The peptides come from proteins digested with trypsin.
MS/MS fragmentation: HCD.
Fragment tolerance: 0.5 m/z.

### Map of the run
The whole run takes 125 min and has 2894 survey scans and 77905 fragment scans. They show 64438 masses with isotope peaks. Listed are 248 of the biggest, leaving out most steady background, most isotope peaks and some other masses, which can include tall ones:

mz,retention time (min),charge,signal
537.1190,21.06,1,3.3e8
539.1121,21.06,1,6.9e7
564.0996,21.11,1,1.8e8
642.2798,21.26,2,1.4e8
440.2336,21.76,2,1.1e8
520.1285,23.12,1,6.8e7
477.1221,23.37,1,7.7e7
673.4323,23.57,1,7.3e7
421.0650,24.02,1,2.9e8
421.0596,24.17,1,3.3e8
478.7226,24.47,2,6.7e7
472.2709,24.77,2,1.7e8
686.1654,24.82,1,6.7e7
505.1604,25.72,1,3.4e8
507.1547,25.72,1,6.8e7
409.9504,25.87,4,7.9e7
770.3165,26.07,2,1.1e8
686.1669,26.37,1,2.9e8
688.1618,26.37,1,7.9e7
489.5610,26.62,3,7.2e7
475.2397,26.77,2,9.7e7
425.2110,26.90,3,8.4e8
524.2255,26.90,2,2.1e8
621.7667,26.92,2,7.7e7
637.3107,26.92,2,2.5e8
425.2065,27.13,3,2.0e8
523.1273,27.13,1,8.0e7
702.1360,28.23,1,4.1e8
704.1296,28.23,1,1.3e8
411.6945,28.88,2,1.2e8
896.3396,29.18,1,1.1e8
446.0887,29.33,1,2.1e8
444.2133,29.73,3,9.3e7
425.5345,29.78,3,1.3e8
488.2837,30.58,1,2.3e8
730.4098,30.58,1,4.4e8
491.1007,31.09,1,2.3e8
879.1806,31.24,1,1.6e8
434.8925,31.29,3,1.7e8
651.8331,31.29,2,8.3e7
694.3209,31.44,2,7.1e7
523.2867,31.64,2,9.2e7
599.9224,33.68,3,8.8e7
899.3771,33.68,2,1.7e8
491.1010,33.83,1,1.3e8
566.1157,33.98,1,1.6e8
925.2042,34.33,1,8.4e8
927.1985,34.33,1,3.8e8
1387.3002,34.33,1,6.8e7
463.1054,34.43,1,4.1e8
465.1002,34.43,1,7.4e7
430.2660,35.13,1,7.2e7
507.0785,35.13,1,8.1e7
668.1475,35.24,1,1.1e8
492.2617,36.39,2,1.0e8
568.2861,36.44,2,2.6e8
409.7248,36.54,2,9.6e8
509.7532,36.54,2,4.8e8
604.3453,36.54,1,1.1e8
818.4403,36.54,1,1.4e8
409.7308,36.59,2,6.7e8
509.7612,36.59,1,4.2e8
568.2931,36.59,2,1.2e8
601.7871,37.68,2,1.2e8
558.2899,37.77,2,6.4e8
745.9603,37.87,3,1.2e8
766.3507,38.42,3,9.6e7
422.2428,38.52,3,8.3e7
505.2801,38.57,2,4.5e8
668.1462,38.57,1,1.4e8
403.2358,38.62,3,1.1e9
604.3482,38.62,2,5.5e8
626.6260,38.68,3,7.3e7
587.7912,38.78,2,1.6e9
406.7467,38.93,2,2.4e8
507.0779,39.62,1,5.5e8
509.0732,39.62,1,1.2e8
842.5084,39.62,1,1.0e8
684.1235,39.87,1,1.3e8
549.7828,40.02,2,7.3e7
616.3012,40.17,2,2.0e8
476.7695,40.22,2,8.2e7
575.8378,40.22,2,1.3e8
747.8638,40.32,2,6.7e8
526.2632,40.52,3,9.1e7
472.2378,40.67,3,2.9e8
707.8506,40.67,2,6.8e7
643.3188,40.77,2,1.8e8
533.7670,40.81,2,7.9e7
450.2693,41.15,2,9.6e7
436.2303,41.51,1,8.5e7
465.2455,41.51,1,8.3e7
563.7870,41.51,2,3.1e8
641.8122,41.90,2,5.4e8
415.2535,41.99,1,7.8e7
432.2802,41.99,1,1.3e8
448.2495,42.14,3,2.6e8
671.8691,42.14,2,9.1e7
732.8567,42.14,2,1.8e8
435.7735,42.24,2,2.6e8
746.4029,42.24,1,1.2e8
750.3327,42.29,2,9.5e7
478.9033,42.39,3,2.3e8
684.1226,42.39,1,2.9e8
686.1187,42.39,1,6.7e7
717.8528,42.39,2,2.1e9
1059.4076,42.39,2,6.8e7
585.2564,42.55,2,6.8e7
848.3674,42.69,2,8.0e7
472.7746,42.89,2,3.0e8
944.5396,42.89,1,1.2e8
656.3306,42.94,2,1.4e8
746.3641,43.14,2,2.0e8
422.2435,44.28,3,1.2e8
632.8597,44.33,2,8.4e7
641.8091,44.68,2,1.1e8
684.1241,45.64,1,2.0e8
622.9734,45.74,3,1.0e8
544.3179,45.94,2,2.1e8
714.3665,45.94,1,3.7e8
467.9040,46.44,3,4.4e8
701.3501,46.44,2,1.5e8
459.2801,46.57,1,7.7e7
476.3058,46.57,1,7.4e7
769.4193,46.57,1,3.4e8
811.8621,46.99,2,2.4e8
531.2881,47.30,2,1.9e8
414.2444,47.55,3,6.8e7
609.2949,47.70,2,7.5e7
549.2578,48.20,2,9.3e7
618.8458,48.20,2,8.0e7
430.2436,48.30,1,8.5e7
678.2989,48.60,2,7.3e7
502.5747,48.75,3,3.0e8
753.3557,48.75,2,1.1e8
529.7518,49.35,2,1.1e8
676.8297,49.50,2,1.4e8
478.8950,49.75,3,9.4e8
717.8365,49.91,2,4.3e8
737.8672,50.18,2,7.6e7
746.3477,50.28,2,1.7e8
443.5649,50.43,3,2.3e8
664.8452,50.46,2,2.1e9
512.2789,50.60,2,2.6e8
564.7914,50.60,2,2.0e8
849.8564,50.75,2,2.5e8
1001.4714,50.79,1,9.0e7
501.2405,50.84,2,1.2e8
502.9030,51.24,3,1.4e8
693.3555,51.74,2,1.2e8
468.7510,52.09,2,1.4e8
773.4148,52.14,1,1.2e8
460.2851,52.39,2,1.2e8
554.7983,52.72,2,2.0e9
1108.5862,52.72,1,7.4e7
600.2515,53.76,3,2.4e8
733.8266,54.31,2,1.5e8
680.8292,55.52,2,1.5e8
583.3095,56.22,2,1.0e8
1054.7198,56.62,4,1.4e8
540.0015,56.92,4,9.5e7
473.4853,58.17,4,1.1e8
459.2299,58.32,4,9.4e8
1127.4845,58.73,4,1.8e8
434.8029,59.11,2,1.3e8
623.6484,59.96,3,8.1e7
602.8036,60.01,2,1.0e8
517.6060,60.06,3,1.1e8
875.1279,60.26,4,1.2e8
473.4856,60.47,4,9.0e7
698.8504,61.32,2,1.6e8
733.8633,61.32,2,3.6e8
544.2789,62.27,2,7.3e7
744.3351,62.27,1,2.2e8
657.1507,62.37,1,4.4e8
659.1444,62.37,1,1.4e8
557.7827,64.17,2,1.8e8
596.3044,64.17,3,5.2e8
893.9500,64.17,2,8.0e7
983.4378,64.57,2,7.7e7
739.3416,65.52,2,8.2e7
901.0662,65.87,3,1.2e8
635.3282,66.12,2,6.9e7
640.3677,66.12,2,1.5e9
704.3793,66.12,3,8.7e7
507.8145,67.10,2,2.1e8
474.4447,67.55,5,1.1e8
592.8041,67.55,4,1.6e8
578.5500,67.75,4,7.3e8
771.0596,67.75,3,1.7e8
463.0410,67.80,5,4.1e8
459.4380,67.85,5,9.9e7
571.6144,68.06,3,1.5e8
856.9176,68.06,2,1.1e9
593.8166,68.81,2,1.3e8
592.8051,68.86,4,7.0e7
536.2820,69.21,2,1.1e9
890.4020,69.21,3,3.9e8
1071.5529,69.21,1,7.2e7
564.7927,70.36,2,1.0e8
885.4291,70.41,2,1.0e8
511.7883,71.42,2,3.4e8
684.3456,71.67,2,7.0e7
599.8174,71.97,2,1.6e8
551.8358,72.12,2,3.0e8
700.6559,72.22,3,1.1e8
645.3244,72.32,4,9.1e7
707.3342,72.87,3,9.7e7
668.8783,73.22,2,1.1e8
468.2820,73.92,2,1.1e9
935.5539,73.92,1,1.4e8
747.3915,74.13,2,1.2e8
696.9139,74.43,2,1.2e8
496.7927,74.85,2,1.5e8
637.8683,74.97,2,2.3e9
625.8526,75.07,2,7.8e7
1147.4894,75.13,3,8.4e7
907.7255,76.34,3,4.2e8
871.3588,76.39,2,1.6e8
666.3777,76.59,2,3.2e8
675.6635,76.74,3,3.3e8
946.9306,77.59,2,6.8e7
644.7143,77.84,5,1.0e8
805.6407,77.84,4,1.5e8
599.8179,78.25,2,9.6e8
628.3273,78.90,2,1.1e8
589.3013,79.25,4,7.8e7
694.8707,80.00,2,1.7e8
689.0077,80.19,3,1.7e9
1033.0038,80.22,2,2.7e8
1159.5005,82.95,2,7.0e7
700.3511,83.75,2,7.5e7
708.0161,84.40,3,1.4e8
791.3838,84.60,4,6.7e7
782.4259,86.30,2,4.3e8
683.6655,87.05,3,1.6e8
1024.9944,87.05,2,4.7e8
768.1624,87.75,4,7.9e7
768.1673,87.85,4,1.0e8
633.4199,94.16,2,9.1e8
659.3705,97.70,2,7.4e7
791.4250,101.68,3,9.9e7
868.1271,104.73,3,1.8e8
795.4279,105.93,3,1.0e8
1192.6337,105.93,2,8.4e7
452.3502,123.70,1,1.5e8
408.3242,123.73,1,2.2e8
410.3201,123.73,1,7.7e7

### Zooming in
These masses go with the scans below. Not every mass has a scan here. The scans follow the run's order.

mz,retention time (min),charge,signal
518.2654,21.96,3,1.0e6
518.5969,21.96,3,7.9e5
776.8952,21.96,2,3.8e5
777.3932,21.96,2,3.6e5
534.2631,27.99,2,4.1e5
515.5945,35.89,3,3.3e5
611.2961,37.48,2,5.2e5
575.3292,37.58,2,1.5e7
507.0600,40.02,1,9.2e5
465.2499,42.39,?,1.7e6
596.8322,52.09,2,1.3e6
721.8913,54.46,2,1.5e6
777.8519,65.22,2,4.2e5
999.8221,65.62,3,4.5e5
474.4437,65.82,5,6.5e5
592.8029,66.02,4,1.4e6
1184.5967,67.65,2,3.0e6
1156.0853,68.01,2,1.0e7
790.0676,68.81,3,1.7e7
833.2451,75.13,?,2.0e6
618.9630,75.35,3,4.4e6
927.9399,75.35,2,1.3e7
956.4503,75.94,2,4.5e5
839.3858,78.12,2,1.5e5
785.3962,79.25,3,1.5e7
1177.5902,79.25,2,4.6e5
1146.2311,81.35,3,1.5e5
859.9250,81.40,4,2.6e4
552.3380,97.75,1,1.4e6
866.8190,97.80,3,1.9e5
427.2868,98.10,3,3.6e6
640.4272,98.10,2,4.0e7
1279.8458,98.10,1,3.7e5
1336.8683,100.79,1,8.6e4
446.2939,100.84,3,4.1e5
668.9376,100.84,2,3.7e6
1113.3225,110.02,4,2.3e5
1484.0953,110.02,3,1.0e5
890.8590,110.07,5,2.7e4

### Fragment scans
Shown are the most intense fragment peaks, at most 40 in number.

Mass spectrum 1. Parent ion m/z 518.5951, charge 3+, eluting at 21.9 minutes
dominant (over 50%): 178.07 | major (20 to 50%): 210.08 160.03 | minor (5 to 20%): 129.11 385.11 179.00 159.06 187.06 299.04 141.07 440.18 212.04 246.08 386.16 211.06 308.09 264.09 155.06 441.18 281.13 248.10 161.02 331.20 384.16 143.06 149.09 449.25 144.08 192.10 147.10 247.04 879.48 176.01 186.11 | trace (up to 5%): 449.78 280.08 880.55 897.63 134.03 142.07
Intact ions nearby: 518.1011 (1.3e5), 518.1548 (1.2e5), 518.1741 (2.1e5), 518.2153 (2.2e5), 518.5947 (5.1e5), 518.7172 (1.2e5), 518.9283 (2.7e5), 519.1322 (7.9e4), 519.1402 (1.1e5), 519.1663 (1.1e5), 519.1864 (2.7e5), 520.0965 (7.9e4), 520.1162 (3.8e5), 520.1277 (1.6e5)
ID: GENAAVN[+0.9840]QRPANPSK
ID confidence: less likely, 35%
Not ruled out: GEN[+0.9840]AAVNQRPANPSK (less likely, 10%)
Same sequence; the site is what is uncertain.
Marked peaks, taking the likeliest candidate: 129.11 [y1-H2O], 147.10 [y1], 159.06 [a2], 187.06 [b2], 331.20 [y3], 384.16 [b8-H2O++], 385.11 [y7++], 449.25 [y8++], 879.48 [y8-H2O], 897.63 [y8]

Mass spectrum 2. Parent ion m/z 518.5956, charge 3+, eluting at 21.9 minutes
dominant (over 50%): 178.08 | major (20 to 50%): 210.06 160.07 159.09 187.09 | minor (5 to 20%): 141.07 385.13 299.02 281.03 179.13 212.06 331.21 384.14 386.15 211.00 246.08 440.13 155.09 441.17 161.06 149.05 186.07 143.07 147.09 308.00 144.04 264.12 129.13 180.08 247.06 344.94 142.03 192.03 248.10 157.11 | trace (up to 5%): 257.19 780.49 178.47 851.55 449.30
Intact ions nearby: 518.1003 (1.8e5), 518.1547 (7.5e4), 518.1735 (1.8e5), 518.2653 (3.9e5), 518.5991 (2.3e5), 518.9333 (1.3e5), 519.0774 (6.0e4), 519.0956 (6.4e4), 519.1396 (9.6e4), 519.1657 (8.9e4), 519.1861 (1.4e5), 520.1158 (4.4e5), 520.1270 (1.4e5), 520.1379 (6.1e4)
ID: GENAAVN[+0.9840]QRPANPSK
ID confidence: less likely, 15%
Not ruled out: GEN[+0.9840]AAVNQRPANPSK (less likely, 10%)
Same sequence; the site is what is uncertain.
Marked peaks, taking the likeliest candidate: 129.13 [y1-H2O], 147.09 [y1], 159.09 [a2], 187.09 [b2], 331.21 [y3], 384.14 [b8-H2O++], 385.13 [y7++], 449.30 [y8++]

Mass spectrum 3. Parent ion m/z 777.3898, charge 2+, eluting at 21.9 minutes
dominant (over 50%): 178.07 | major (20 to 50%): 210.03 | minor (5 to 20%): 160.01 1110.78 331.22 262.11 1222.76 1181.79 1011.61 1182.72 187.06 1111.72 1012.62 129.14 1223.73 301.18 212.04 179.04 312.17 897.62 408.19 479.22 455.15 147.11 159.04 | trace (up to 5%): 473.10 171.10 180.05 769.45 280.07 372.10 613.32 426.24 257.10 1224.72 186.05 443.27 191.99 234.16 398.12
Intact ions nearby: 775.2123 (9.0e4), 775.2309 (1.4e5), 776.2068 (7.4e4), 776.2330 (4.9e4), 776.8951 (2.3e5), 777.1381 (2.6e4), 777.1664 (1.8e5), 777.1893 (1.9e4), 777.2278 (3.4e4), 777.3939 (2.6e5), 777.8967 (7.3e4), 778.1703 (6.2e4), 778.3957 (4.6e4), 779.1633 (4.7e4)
ID: GENAAVN[+0.9840]QRPANPSK
ID confidence: more likely than not, 75%
Not ruled out: GENAAVNQ[+0.9840]RPANPSK (less likely, 10%); GENAAVNQRPANPSK selected as M+1 (less likely, 10%)
Marked peaks, taking the likeliest candidate: 129.14 [y1-H2O], 147.11 [y1], 159.04 [a2], 187.06 [b2], 234.16 [y2], 301.18 [b3], 331.22 [y3], 372.10 [b4], 426.24 [b5-NH3], 443.27 [b5], 613.32 [y6], 769.45 [y7], 897.62 [y8], 1182.72 [y11]

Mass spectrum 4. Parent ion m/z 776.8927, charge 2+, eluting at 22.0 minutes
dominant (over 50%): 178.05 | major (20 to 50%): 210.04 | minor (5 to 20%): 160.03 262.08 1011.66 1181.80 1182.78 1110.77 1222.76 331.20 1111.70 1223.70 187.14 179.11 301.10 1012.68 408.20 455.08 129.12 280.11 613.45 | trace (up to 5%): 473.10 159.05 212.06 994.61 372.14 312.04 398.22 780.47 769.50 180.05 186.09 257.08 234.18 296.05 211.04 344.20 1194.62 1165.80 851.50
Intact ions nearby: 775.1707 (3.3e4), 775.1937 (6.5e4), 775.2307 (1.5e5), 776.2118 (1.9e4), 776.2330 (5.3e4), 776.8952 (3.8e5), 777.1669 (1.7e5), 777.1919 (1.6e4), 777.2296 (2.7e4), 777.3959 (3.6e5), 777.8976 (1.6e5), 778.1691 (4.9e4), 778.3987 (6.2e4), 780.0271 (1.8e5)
ID: GENAAVNQRPANPSK
ID confidence: almost certain, 99%
Not ruled out: nothing close
Marked peaks: 129.12 [y1-H2O], 159.05 [a2], 187.14 [b2], 234.18 [y2], 301.10 [b3], 331.20 [y3], 344.20 [a4], 372.14 [b4], 613.45 [y6], 769.50 [y7], 994.61 [y9-NH3], 1011.66 [y9], 1012.68 [y9 isotope], 1110.77 [y10], 1181.80 [y11], 1194.62 [a12], 1222.76 [b12], 1223.70 [b12 isotope]

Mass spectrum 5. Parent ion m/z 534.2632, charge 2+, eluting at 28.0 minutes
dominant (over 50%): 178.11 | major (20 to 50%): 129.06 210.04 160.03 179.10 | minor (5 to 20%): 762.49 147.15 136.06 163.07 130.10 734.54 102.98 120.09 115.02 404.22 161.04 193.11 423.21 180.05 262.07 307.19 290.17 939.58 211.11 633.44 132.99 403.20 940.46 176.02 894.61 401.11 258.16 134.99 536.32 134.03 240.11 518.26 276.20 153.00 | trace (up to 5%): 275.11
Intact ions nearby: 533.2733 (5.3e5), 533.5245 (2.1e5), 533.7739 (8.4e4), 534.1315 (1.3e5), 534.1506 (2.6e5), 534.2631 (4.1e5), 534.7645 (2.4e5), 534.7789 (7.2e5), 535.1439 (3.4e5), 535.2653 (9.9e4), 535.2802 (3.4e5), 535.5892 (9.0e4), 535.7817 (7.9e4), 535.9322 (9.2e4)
ID: KNC[+57.0215]ELFEK
ID confidence: highly likely, 90%
Not ruled out: nothing close
Marked peaks: 120.09 [immonium F], 129.06 [y1-H2O], 147.15 [y1], 258.16 [y2-H2O], 276.20 [y2], 403.20 [b3], 404.22 [y6-H2O++], 423.21 [y3], 518.26 [y4-H2O], 536.32 [y4], 939.58 [y7]

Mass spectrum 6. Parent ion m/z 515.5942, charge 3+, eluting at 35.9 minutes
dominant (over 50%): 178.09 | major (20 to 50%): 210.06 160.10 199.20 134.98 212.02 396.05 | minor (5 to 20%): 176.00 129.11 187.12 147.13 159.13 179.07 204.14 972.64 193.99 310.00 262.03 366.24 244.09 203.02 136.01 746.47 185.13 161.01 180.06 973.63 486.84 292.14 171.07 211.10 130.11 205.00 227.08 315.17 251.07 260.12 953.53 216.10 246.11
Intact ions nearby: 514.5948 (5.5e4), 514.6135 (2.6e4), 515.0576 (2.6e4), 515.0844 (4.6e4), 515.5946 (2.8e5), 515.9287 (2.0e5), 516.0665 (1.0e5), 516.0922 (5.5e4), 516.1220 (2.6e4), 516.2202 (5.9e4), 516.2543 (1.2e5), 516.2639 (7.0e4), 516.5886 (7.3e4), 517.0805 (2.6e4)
ID: IIDLHNQEYSQGK
ID confidence: almost certain, 99%
Not ruled out: nothing close
Marked peaks: 129.11 [y1-H2O], 147.13 [y1], 187.12 [y2-NH3], 199.20 [a2], 204.14 [y2], 210.06 [y4++], 227.08 [b2], 315.17 [y3-NH3], 953.53 [y8]

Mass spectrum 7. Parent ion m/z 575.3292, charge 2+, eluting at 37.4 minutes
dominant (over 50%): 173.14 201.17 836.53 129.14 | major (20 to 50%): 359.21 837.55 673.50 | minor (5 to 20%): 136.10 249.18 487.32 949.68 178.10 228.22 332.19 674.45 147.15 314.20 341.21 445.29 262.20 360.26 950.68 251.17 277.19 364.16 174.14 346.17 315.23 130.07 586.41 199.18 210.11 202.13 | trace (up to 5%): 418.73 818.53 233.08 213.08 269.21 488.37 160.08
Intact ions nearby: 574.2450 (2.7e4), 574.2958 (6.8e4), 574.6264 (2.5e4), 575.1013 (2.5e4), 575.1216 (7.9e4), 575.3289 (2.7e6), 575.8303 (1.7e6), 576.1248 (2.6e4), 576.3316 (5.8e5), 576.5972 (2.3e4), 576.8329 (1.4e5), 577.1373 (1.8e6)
ID: SLIYSVKPDK
ID confidence: almost certain, 99%
Not ruled out: nothing close
Marked peaks: 129.14 [y1-H2O], 136.10 [immonium Y], 147.15 [y1], 173.14 [a2], 201.17 [b2], 262.20 [y2], 314.20 [b3], 341.21 [y3-H2O], 359.21 [y3], 360.26 [y3 isotope], 418.73 [y7++], 487.32 [y4], 488.37 [y4 isotope], 586.41 [y5], 673.50 [y6], 674.45 [y6 isotope], 818.53 [y7-H2O], 836.53 [y7], 837.55 [y7 isotope], 949.68 [y8], 950.68 [y8 isotope]

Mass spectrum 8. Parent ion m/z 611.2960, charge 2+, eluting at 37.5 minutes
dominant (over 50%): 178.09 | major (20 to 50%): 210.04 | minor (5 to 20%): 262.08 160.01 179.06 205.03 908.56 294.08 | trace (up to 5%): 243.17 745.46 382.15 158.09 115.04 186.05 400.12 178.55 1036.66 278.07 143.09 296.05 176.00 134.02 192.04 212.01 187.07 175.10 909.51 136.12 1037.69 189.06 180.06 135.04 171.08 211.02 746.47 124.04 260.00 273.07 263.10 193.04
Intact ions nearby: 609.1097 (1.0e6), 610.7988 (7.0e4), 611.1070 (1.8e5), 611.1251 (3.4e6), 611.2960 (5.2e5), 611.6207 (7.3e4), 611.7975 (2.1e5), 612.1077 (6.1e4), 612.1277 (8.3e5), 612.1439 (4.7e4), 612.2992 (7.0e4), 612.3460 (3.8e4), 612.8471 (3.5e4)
ID: NAGAYGAEALER
ID confidence: more likely than not, 80%
Not ruled out: nothing close
Marked peaks: 136.12 [immonium Y], 175.10 [y1], 186.05 [b2], 243.17 [b3], 745.46 [y7], 746.47 [y7 isotope], 908.56 [y8], 909.51 [y8 isotope], 1036.66 [y10], 1037.69 [y10 isotope]

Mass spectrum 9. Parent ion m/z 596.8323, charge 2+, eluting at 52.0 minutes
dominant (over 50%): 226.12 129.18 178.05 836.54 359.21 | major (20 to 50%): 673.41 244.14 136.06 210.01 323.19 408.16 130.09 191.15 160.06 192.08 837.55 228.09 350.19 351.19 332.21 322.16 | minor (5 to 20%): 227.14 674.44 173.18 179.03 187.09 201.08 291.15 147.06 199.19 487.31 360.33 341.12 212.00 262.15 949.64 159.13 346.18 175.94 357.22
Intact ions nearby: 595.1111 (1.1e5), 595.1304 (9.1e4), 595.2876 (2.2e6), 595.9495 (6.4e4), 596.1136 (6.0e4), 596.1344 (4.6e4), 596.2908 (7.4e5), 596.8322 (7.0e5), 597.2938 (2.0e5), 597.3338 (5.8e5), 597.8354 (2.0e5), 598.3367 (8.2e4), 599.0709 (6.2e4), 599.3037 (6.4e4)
Compared with scan 7, the neutral mass is about 43.01 Da heavier. Recurring here: that scan's y1, y2, y3, y4, y6, y7 and y8. Moved by the same mass: that scan's b2 to 244.14, b3 to 357.22.
ID: [+43.0058]-SLIYSVKPDK
ID confidence: more likely than not, 80%
Not ruled out: nothing close
Marked peaks: 129.18 [y1-H2O], 136.06 [immonium Y], 147.06 [y1], 226.12 [b2-H2O], 244.14 [b2], 262.15 [y2], 341.12 [y3-H2O], 357.22 [b3], 359.21 [y3], 360.33 [y3 isotope], 487.31 [y4], 673.41 [y6], 674.44 [y6 isotope], 836.54 [y7], 837.55 [y7 isotope], 949.64 [y8]

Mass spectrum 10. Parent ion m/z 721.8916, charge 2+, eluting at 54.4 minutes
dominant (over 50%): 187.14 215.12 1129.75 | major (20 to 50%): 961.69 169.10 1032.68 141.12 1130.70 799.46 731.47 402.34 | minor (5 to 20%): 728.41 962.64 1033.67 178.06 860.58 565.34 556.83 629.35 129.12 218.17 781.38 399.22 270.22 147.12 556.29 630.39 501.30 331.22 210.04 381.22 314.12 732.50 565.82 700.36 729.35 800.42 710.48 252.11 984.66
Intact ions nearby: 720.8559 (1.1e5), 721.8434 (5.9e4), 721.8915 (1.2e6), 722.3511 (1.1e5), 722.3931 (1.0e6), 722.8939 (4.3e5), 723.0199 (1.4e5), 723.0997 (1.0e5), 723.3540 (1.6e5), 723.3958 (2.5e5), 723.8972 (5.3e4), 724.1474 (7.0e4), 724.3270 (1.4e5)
ID: DVVPATETEVALAK
ID confidence: almost certain, 99%
Not ruled out: nothing close
Marked peaks: 129.12 [y1-H2O], 147.12 [y1], 187.14 [a2], 215.12 [b2], 218.17 [y2], 314.12 [b3], 331.22 [y3], 402.34 [y4], 501.30 [y5], 565.34 [b6-H2O], 731.47 [y7], 732.50 [y7 isotope], 860.58 [y8], 961.69 [y9], 962.64 [y9 isotope], 1032.68 [y10], 1033.67 [y10 isotope], 1129.75 [y11], 1130.70 [y11 isotope]

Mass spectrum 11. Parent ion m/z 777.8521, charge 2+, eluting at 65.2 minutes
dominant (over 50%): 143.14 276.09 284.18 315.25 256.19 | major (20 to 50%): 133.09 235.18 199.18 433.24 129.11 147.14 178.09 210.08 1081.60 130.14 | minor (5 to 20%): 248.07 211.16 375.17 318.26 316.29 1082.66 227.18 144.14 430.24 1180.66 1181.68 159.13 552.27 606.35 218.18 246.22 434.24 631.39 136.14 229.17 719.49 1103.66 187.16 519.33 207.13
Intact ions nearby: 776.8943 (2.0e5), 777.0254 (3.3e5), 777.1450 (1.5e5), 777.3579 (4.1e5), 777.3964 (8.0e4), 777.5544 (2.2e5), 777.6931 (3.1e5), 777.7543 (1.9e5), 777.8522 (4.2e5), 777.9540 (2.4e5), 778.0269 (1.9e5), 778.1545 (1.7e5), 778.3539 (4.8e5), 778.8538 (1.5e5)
ID: DC[+57.0215]VVSC[+57.0215]DLSC[+57.0215]IVK
ID confidence: almost certain, 99%
Not ruled out: nothing close
Marked peaks: 129.11 [y1-H2O], 147.14 [y1], 229.17 [y2-NH3], 246.22 [y2], 248.07 [a2], 276.09 [b2], 375.17 [b3], 519.33 [y4], 606.35 [y5], 631.39 [y11-H2O++], 719.49 [y6], 1081.60 [y9], 1082.66 [y9 isotope], 1180.66 [y10]

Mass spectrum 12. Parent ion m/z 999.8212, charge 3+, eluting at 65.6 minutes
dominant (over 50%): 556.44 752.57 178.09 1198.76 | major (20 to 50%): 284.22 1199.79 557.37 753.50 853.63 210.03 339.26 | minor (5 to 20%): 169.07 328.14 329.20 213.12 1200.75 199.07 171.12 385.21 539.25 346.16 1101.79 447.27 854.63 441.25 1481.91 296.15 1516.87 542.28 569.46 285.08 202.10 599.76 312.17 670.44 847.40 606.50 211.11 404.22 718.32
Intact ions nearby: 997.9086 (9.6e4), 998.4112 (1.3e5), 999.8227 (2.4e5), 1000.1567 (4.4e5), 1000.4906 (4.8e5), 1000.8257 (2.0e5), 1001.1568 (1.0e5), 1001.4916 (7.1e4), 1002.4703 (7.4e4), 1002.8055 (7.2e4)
ID: SNC[+57.0215]DQLEKPDVETPADPTFTPVPIQAK
ID confidence: highly likely, 90%
Not ruled out: nothing close
Marked peaks: 202.10 [b2], 346.16 [y3], 556.44 [y5], 557.37 [y5 isotope], 718.32 [b6], 752.57 [y7], 753.50 [y7 isotope], 847.40 [b7], 853.63 [y8], 854.63 [y8 isotope], 1101.79 [y10], 1198.76 [y11], 1199.79 [y11 isotope], 1481.91 [y14], 1516.87 [b13]

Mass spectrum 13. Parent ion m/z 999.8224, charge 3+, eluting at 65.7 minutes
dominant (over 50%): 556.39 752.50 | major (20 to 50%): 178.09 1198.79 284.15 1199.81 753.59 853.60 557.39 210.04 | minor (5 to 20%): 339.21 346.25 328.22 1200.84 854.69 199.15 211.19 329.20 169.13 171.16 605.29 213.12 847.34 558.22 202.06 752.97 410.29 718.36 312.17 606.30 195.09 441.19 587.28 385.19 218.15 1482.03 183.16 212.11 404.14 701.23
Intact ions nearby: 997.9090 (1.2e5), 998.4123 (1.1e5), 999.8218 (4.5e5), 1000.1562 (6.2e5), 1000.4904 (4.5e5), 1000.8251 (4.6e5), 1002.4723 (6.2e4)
Same precursor as scan 12 and at about the same time. The peaks in common include scan 12's b2, b6, b7, y3, y5, y7, y8 and y11.
ID: SNC[+57.0215]DQLEKPDVETPADPTFTPVPIQAK
ID confidence: highly likely, 90%
Not ruled out: nothing close
Marked peaks: 202.06 [b2], 218.15 [y2], 328.22 [y3-H2O or y6++], 346.25 [y3], 556.39 [y5], 557.39 [y5 isotope], 587.28 [b5-H2O], 605.29 [b5], 701.23 [b6-NH3], 718.36 [b6], 752.50 [y7], 847.34 [b7], 853.60 [y8], 854.69 [y8 isotope], 1198.79 [y11], 1199.81 [y11 isotope]

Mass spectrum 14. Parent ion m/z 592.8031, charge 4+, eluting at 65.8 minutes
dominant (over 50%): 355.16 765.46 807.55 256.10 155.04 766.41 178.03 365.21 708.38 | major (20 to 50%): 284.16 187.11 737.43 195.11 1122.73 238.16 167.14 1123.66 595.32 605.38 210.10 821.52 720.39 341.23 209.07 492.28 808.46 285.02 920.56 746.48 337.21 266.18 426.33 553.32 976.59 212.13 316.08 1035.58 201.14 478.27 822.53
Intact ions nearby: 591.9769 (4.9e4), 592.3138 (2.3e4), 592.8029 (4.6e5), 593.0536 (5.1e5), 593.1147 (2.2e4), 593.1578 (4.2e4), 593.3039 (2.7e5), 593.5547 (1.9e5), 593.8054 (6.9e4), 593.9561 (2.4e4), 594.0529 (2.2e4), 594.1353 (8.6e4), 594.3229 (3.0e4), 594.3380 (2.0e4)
ID: no reliable match

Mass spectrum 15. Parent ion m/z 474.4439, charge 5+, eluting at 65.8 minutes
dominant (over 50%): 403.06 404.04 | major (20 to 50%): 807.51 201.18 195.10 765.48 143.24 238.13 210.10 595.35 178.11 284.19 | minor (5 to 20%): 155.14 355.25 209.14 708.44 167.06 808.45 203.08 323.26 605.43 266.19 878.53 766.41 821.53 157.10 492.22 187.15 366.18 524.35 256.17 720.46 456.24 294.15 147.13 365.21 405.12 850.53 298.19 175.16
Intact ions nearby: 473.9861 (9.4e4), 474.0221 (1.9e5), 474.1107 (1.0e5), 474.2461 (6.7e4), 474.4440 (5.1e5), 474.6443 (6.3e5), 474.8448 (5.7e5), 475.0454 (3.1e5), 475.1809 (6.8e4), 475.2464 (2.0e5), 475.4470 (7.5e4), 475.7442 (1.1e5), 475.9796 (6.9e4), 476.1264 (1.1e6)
ID: no reliable match

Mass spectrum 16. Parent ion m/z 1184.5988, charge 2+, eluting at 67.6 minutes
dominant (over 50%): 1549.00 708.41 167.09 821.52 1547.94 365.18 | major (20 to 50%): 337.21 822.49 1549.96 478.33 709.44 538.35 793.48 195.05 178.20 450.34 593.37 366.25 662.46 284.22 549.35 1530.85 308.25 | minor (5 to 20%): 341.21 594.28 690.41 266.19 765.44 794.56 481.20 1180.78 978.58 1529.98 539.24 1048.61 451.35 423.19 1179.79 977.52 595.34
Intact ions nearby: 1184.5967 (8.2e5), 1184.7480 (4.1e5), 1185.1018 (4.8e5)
ID: AVGHLDDLPGTLSDLSDLH[+57.0215]AHK
ID confidence: more likely than not, 65%
Not ruled out: AVGHLDDLPGTLSDLSDLHAH[+57.0215]K (less likely, 10%)
Same sequence; the site is what is uncertain.
Marked peaks, taking the likeliest candidate: 266.19 [y2-H2O], 284.22 [y2], 337.21 [y3-H2O or a4], 365.18 [b4], 450.34 [a5], 478.33 [b5], 549.35 [y4], 593.37 [b6], 662.46 [y5], 690.41 [b7-H2O], 708.41 [b7], 709.44 [b7 isotope], 765.44 [y14-H2O++], 793.48 [a8], 821.52 [b8], 977.52 [y8], 1048.61 [a11], 1179.79 [y10], 1530.85 [y14-NH3], 1547.94 [y14]

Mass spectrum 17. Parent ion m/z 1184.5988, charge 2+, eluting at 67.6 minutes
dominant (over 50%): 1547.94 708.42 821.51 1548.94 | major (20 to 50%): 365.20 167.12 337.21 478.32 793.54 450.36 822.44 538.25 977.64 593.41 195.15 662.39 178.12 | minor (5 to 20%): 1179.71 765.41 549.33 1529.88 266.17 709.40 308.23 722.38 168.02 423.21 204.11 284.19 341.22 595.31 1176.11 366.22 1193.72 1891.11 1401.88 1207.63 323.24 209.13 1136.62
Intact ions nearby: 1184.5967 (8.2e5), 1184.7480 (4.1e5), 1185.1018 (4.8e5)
ID: AVGHLDDLPGTLSDLSDLH[+57.0215]AHK
ID confidence: less likely, 20%
Not ruled out: AVGHLDDLPGTLSDLSDLHAH[+57.0215]K (less likely, 15%)
Same sequence; the site is what is uncertain.
Marked peaks, taking the likeliest candidate: 266.17 [y2-H2O], 284.19 [y2], 337.21 [y3-H2O or a4], 365.20 [b4], 366.22 [b4 isotope], 450.36 [a5], 478.32 [b5], 549.33 [y4], 593.41 [b6], 595.31 [b12++], 662.39 [y5], 708.42 [b7], 709.40 [b7 isotope], 793.54 [a8], 821.51 [b8], 822.44 [b8 isotope], 977.64 [y8], 1179.71 [y10], 1529.88 [y14-H2O], 1547.94 [y14], 1548.94 [y14 isotope], 1891.11 [y17]

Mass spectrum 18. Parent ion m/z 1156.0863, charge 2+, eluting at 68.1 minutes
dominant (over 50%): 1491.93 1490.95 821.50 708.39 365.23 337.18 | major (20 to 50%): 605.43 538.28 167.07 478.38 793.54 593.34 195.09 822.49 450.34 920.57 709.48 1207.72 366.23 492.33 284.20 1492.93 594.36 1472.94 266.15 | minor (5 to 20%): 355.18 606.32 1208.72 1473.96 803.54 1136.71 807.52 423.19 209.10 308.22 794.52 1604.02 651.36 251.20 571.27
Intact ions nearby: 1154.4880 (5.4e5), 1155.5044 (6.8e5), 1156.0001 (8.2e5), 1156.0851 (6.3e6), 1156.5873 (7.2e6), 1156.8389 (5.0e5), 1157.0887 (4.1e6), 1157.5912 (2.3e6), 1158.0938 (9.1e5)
ID: AVGHLDDLPGTLSDLSDLHAHK
ID confidence: almost certain, 99%
Not ruled out: nothing close
Marked peaks: 266.15 [y2-H2O], 284.20 [y2], 337.18 [y3-H2O or a4], 355.18 [y3], 365.23 [b4], 450.34 [a5], 478.38 [b5], 492.33 [y4], 593.34 [b6], 605.43 [y5], 606.32 [y5 isotope], 708.39 [b7], 709.48 [b7 isotope], 793.54 [a8 or y15-H2O++], 803.54 [b8-H2O], 807.52 [y7], 821.50 [b8], 822.49 [b8 isotope], 920.57 [y8], 1490.95 [y14], 1491.93 [y14 isotope], 1604.02 [y15]

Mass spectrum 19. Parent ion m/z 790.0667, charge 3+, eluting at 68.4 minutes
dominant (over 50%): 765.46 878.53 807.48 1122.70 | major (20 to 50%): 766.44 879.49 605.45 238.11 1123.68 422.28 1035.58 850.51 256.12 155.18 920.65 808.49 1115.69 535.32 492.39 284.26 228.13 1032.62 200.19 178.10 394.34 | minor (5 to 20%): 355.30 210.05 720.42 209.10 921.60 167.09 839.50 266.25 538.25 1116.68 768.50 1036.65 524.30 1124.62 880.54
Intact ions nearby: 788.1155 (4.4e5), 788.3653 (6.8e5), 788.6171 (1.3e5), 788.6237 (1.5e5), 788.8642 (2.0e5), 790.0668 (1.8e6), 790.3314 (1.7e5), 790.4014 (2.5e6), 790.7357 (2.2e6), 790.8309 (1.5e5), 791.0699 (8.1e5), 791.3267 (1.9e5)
Against scan 18, the neutral mass is about 57.02 Da heavier. Shared peaks include that scan's y2, y3, y4, y5, y7 and y8. Moved by the same mass: that scan's b4 to 422.28, b5 to 535.32, b7 to 765.46, b8 to 878.53.
ID: [+57.0215]-AVGHLDDLPGTLSDLSDLHAHK
ID confidence: about even, 50%
Not ruled out: AVGH[+57.0215]LDDLPGTLSDLSDLHAHK (less likely, 20%)
Same sequence; the site is what is uncertain.
Marked peaks, taking the likeliest candidate: 178.10 [y3++], 200.19 [a2], 228.13 [b2], 266.25 [y2-H2O], 284.26 [y2], 355.30 [y3], 394.34 [a4], 422.28 [b4], 492.39 [y4], 535.32 [b5], 605.45 [y5], 720.42 [y6], 765.46 [b7], 766.44 [b7 isotope], 807.48 [y7], 808.49 [y7 isotope], 850.51 [a8], 878.53 [b8], 879.49 [b8 isotope], 920.65 [y8], 921.60 [y8 isotope], 1032.62 [b10], 1035.58 [y9], 1036.65 [y9 isotope], 1122.70 [y10], 1123.68 [y10 isotope]

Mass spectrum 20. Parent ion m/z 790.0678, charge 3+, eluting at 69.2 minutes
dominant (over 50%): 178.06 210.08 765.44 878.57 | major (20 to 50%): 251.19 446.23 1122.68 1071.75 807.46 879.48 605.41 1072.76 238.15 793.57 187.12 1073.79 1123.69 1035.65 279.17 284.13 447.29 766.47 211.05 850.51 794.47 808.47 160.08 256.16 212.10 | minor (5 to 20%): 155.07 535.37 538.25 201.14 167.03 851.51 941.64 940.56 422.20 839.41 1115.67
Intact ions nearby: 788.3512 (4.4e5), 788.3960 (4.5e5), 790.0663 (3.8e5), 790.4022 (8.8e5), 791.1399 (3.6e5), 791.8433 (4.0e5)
ID: AVGH[+57.0215]LDDLPGTLSDLSDLHAHK
ID confidence: less likely, 25%
Not ruled out: [+57.0215]-AVGHLDDLPGTLSDLSDLHAHK (less likely, 10%)
Same sequence; the site is what is uncertain.
Marked peaks, taking the likeliest candidate: 178.06 [y3++], 284.13 [y2], 422.20 [b4], 535.37 [b5], 605.41 [y5], 765.44 [b7], 766.47 [b7 isotope], 793.57 [y15-H2O++], 807.46 [y7], 808.47 [y7 isotope], 850.51 [a8], 878.57 [b8], 879.48 [b8 isotope], 1035.65 [y9], 1115.67 [b11-H2O], 1122.68 [y10], 1123.69 [y10 isotope]

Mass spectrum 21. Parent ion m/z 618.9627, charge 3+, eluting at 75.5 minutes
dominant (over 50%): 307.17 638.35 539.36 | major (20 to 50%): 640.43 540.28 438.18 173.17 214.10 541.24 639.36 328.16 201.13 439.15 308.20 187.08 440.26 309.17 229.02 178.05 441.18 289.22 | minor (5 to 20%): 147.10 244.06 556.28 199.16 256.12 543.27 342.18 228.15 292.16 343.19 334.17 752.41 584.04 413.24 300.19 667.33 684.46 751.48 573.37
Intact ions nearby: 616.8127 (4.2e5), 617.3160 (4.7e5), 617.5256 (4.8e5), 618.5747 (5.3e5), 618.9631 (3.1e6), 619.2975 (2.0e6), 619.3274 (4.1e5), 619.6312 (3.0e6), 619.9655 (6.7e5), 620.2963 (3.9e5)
ID: VNNLDQFGESIVTMC[+57.0215]K
ID confidence: almost certain, 99%
Not ruled out: nothing close
Marked peaks: 147.10 [y1], 214.10 [b2], 289.22 [y2-H2O], 300.19 [a3], 307.17 [y2], 328.16 [b3], 413.24 [a4], 438.18 [y3], 539.36 [y4], 556.28 [b5], 638.35 [y5], 639.36 [y5 isotope], 667.33 [b6-NH3], 684.46 [b6], 751.48 [y6]

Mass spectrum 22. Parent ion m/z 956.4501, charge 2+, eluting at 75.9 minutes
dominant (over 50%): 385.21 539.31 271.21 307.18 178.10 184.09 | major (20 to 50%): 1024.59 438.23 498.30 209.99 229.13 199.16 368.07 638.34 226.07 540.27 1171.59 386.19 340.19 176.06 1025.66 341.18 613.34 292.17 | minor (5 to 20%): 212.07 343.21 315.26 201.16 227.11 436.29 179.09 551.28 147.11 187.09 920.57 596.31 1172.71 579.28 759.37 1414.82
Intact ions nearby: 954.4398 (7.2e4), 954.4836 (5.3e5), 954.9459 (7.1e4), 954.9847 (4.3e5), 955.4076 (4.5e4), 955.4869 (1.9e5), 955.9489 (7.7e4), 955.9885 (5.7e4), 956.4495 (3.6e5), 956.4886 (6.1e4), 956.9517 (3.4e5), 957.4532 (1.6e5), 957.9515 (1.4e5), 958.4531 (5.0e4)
Compared with scan 21, this peptide measures about 57.02 Da heavier. The peaks in common include scan 21's y1, y2, y3, y4 and y5. Shifted by that mass: scan 21's b2 to 271.21, b3 to 385.21, b5 to 613.34.
ID: [+57.0215]-VNNLDQFGESIVTMC[+57.0215]K
ID confidence: more likely than not, 70%
Not ruled out: nothing close
Marked peaks: 147.11 [y1], 271.21 [b2], 307.18 [y2], 368.07 [b3-NH3], 385.21 [b3], 386.19 [b3 isotope], 438.23 [y3], 498.30 [b4], 539.31 [y4], 540.27 [y4 isotope], 596.31 [b5-NH3], 613.34 [b5], 638.34 [y5], 1024.59 [y9], 1025.66 [y9 isotope], 1171.59 [y10], 1172.71 [y10 isotope], 1414.82 [y12]

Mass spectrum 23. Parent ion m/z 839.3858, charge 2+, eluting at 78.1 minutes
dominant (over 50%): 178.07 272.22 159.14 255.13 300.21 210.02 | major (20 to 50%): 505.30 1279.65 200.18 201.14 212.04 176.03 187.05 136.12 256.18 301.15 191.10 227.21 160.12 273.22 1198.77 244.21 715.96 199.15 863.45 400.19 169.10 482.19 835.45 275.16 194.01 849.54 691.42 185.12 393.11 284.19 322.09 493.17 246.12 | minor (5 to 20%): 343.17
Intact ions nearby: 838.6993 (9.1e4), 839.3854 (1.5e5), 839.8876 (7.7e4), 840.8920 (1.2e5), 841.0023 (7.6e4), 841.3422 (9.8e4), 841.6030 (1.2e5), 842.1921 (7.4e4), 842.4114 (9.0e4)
ID: WLVGNSWNTDWGDK
ID confidence: highly likely, 85%
Not ruled out: nothing close
Marked peaks: 244.21 [y2-H2O], 272.22 [a2], 300.21 [b2], 505.30 [y4], 835.45 [y7], 1279.65 [y11]

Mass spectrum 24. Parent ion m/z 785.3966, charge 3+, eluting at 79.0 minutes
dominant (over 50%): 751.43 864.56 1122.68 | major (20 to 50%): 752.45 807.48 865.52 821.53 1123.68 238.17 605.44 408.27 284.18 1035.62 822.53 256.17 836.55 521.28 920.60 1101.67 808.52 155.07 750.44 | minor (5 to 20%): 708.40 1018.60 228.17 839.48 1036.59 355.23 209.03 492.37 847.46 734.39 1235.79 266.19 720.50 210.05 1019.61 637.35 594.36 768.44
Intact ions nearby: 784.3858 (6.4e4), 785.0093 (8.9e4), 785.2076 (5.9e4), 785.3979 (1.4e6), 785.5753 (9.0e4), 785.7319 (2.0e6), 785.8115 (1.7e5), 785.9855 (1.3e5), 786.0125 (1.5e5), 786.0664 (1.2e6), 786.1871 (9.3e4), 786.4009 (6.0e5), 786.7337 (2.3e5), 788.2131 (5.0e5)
Against scan 18, the neutral mass is about 43.01 Da heavier. Recurring here: scan 18's y2, y3, y4, y5, y7 and y8. Moved by the same mass: scan 18's b4 to 408.27, b5 to 521.28, b7 to 751.43, b8 to 864.56.
ID: [+43.0058]-AVGHLDDLPGTLSDLSDLHAHK
ID confidence: more likely than not, 75%
Not ruled out: nothing close
Marked peaks: 266.19 [y2-H2O], 284.18 [y2], 355.23 [y3], 408.27 [b4], 492.37 [y4], 521.28 [b5], 605.44 [y5], 720.50 [y6], 751.43 [b7], 752.45 [b7 isotope], 807.48 [y7], 808.52 [y7 isotope], 836.55 [a8], 864.56 [b8], 865.52 [b8 isotope], 920.60 [y8], 1018.60 [b10], 1019.61 [b10 isotope], 1035.62 [y9], 1036.59 [y9 isotope], 1101.67 [b11-H2O], 1122.68 [y10], 1123.68 [y10 isotope], 1235.79 [y11]

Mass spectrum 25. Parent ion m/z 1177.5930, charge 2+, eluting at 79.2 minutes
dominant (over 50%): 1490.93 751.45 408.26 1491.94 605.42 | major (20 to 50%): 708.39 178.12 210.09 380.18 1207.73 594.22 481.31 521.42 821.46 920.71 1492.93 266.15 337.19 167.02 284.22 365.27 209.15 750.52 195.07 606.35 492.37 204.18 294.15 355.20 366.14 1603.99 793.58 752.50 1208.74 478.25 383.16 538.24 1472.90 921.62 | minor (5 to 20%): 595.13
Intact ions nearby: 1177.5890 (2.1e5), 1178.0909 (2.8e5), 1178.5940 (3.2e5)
ID: [+43.0058]-AVGHLDDLPGTLSDLSDLHAHK
ID confidence: less likely, 35%
Not ruled out: nothing close
Marked peaks: 284.22 [y2], 355.20 [y3], 408.26 [b4], 492.37 [y4], 521.42 [b5], 605.42 [y5], 606.35 [y5 isotope], 751.45 [b7], 752.50 [b7 isotope], 793.58 [y15-H2O++], 920.71 [y8], 921.62 [y8 isotope], 1472.90 [y14-H2O], 1490.93 [y14], 1491.94 [y14 isotope], 1603.99 [y15]

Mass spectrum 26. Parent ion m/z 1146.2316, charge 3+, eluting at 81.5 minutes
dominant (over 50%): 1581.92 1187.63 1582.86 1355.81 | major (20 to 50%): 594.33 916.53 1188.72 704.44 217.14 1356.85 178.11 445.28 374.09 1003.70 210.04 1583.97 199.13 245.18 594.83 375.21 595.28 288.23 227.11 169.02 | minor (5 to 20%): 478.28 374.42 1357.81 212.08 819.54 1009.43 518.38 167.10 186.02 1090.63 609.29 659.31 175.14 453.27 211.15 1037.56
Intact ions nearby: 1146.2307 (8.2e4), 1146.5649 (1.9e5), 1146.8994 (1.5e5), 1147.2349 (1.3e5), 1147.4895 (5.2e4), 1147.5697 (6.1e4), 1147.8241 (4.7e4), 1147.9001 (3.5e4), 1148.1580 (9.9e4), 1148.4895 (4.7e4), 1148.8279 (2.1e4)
ID: QVVSVVQDEDAGLPFEAAPEPAPSSPDSVTELR
ID confidence: highly likely, 90%
Not ruled out: nothing close
Marked peaks: 175.14 [y1], 288.23 [y2], 518.38 [y4], 594.33 [y11++ or b6-H2O], 704.44 [y6], 819.54 [y7], 916.53 [y8], 1003.70 [y9], 1090.63 [y10], 1187.63 [y11], 1188.72 [y11 isotope], 1355.81 [y13], 1356.85 [y13 isotope], 1581.92 [y15], 1582.86 [y15 isotope]

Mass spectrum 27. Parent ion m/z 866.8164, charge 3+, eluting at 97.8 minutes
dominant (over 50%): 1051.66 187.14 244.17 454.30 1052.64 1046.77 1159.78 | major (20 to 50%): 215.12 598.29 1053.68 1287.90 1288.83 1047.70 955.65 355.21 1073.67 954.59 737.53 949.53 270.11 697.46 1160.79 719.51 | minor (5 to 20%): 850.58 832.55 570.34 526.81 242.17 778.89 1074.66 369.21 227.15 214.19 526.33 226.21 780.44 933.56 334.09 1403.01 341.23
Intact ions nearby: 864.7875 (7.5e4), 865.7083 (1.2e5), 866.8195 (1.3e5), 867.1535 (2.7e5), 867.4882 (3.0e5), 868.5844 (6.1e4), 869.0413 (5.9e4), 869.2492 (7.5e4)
ID: TLAVNTHPVLLQIFPGAEGWPLPK
ID confidence: highly likely, 90%
Not ruled out: nothing close
Marked peaks: 187.14 [a2], 215.12 [b2], 226.21 [y2-H2O], 227.15 [y2-NH3], 244.17 [y2], 369.21 [b7++], 454.30 [y4], 526.33 [y10++], 697.46 [y6], 719.51 [b7-H2O], 737.53 [b7], 933.56 [b9], 954.59 [y9], 1046.77 [b10], 1047.70 [b10 isotope], 1051.66 [y10], 1052.64 [y10 isotope], 1159.78 [b11], 1160.79 [b11 isotope], 1287.90 [b12], 1288.83 [b12 isotope]

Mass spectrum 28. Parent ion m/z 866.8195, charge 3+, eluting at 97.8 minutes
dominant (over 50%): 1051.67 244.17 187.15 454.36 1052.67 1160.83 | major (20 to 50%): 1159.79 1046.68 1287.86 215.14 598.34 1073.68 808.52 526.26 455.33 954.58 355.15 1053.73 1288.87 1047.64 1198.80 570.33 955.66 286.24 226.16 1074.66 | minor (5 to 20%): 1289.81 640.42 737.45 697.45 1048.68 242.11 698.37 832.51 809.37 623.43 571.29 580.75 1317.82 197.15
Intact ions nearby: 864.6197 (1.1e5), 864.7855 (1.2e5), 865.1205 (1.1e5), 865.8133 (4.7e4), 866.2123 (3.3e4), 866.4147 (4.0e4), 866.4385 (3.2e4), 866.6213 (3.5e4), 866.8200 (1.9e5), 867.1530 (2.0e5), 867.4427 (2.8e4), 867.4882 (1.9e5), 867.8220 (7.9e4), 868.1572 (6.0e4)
Same precursor as scan 27 and at about the same time. The peaks in common include that scan's b11, b12, y2, y4, y6, y9, y10 and y10++.
ID: TLAVNTHPVLLQIFPGAEGWPLPK
ID confidence: almost certain, 99%
Not ruled out: nothing close
Marked peaks: 187.15 [a2], 197.15 [b2-H2O], 215.14 [b2], 226.16 [y2-H2O], 244.17 [y2], 286.24 [b3], 454.36 [y4], 455.33 [y4 isotope], 526.26 [y10++], 580.75 [b11++], 623.43 [y5-NH3], 640.42 [y5], 697.45 [y6], 737.45 [b7], 808.52 [y7-H2O], 809.37 [y7-H2O isotope], 954.58 [y9], 955.66 [y9 isotope], 1046.68 [b10], 1047.64 [b10 isotope], 1051.67 [y10], 1052.67 [y10 isotope], 1159.79 [b11], 1198.80 [y11], 1287.86 [b12], 1288.87 [b12 isotope]

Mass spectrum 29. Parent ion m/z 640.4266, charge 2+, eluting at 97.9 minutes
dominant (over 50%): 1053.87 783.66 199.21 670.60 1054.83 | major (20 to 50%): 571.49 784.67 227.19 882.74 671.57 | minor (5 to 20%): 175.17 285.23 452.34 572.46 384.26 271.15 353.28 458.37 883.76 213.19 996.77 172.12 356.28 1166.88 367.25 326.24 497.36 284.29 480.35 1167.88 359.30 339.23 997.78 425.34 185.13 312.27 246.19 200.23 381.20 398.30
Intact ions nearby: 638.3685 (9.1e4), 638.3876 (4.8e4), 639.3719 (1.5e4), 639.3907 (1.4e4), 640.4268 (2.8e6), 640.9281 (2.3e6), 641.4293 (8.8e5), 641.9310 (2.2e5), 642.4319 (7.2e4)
ID: LLGNVLVIVLAR
ID confidence: almost certain, 99%
Not ruled out: nothing close
Marked peaks: 175.17 [y1], 199.21 [a2], 227.19 [b2], 246.19 [y2], 284.29 [b3], 359.30 [y3], 381.20 [b4-NH3], 398.30 [b4], 458.37 [y4], 480.35 [b5-NH3], 497.36 [b5], 571.49 [y5], 572.46 [y5 isotope], 670.60 [y6], 671.57 [y6 isotope], 783.66 [y7], 784.67 [y7 isotope], 882.74 [y8], 883.76 [y8 isotope], 996.77 [y9], 997.78 [y9 isotope], 1053.87 [y10], 1054.83 [y10 isotope], 1166.88 [y11], 1167.88 [y11 isotope]

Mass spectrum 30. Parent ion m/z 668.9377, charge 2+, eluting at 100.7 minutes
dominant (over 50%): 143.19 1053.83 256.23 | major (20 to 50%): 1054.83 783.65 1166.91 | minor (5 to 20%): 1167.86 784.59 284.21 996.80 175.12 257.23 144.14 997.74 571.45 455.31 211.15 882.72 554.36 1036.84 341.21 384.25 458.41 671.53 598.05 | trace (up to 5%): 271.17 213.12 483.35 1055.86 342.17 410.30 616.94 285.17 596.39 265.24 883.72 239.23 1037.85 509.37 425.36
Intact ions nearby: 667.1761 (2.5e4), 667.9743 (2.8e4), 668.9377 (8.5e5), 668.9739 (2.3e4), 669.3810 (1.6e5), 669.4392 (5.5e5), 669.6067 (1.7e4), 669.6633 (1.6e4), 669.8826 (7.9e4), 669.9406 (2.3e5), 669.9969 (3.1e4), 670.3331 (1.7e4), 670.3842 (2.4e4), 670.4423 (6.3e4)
Relative to scan 29, this peptide measures about 57.02 Da heavier. The peaks in common include that scan's y1, y4, y5, y7, y8, y9, y10 and y11. Moved by the same mass: that scan's b2 to 284.21, b4 to 455.31.
ID: [+57.0215]-LLGNVLVIVLAR
ID confidence: highly likely, 85%
Not ruled out: nothing close
Marked peaks: 143.19 [a1], 175.12 [y1], 256.23 [a2], 284.21 [b2], 455.31 [b4], 458.41 [y4], 571.45 [y5], 783.65 [y7], 784.59 [y7 isotope], 882.72 [y8], 883.72 [y8 isotope], 996.80 [y9], 997.74 [y9 isotope], 1036.84 [y10-NH3], 1037.85 [y10-NH3 isotope], 1053.83 [y10], 1054.83 [y10 isotope], 1166.91 [y11], 1167.86 [y11 isotope]

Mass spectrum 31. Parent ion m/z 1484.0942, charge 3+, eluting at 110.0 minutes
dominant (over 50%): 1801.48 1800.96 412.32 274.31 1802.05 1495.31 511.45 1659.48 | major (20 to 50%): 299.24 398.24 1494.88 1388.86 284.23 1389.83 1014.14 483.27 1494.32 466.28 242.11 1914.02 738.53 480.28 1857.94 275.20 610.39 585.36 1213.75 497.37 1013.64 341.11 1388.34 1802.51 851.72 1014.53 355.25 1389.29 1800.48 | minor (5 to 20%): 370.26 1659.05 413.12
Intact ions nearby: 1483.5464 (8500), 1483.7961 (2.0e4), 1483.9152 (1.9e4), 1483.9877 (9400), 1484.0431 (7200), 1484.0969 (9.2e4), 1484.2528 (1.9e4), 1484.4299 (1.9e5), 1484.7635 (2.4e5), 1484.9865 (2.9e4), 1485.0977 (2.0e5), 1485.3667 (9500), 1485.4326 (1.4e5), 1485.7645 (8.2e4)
ID: LGLQVVQLPADESLPDC[+57.0215]VFVEDVAVVC[+57.0215]EETALITRPGAPSR
ID confidence: highly likely, 90%
Not ruled out: nothing close
Marked peaks: 284.23 [b3], 412.32 [b4], 413.12 [b4 isotope], 511.45 [b5], 610.39 [b6], 738.53 [b7], 851.72 [b8], 1013.64 [y19++], 1388.34 [y25++ or b26-H2O++], 1494.32 [y27++], 1659.05 [y30++], 1800.48 [y33++]

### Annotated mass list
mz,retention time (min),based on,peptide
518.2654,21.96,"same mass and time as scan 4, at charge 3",GENAAVNQRPANPSK
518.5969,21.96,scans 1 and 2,GENAAVN[+0.9840]QRPANPSK (only a guess)
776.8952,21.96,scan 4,GENAAVNQRPANPSK
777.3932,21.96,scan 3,GENAAVN[+0.9840]QRPANPSK (modification uncertain)
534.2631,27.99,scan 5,KNC[+57.0215]ELFEK
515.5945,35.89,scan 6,IIDLHNQEYSQGK
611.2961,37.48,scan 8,NAGAYGAEALER (uncertain)
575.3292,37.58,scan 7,SLIYSVKPDK
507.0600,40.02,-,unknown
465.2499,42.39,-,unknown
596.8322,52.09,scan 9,[+43.0058]-SLIYSVKPDK (uncertain)
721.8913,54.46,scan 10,DVVPATETEVALAK
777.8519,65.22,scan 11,DC[+57.0215]VVSC[+57.0215]DLSC[+57.0215]IVK
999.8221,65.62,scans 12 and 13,SNC[+57.0215]DQLEKPDVETPADPTFTPVPIQAK
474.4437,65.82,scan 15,unknown
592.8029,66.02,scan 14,unknown
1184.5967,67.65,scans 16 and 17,AVGHLDDLPGTLSDLSDLH[+57.0215]AHK (uncertain)
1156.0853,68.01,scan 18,AVGHLDDLPGTLSDLSDLHAHK
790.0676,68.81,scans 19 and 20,[+57.0215]-AVGHLDDLPGTLSDLSDLHAHK (uncertain)
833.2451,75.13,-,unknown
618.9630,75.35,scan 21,VNNLDQFGESIVTMC[+57.0215]K
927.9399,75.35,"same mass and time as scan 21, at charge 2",VNNLDQFGESIVTMC[+57.0215]K
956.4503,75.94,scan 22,[+57.0215]-VNNLDQFGESIVTMC[+57.0215]K (uncertain)
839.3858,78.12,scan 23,WLVGNSWNTDWGDK
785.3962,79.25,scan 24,[+43.0058]-AVGHLDDLPGTLSDLSDLHAHK (uncertain)
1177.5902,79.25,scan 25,[+43.0058]-AVGHLDDLPGTLSDLSDLHAHK (only a guess)
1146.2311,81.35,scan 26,QVVSVVQDEDAGLPFEAAPEPAPSSPDSVTELR
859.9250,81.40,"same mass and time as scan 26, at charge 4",QVVSVVQDEDAGLPFEAAPEPAPSSPDSVTELR
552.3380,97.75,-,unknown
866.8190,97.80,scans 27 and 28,TLAVNTHPVLLQIFPGAEGWPLPK
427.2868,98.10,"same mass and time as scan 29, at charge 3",LLGNVLVIVLAR
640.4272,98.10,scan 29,LLGNVLVIVLAR
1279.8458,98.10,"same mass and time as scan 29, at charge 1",LLGNVLVIVLAR
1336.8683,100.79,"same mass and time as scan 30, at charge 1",[+57.0215]-LLGNVLVIVLAR
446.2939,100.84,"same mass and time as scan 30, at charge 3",[+57.0215]-LLGNVLVIVLAR
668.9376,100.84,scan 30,[+57.0215]-LLGNVLVIVLAR
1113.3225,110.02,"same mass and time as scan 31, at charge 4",LGLQVVQLPADESLPDC[+57.0215]VFVEDVAVVC[+57.0215]EETALITRPGAPSR
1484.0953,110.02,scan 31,LGLQVVQLPADESLPDC[+57.0215]VFVEDVAVVC[+57.0215]EETALITRPGAPSR
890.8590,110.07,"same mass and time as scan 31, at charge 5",LGLQVVQLPADESLPDC[+57.0215]VFVEDVAVVC[+57.0215]EETALITRPGAPSR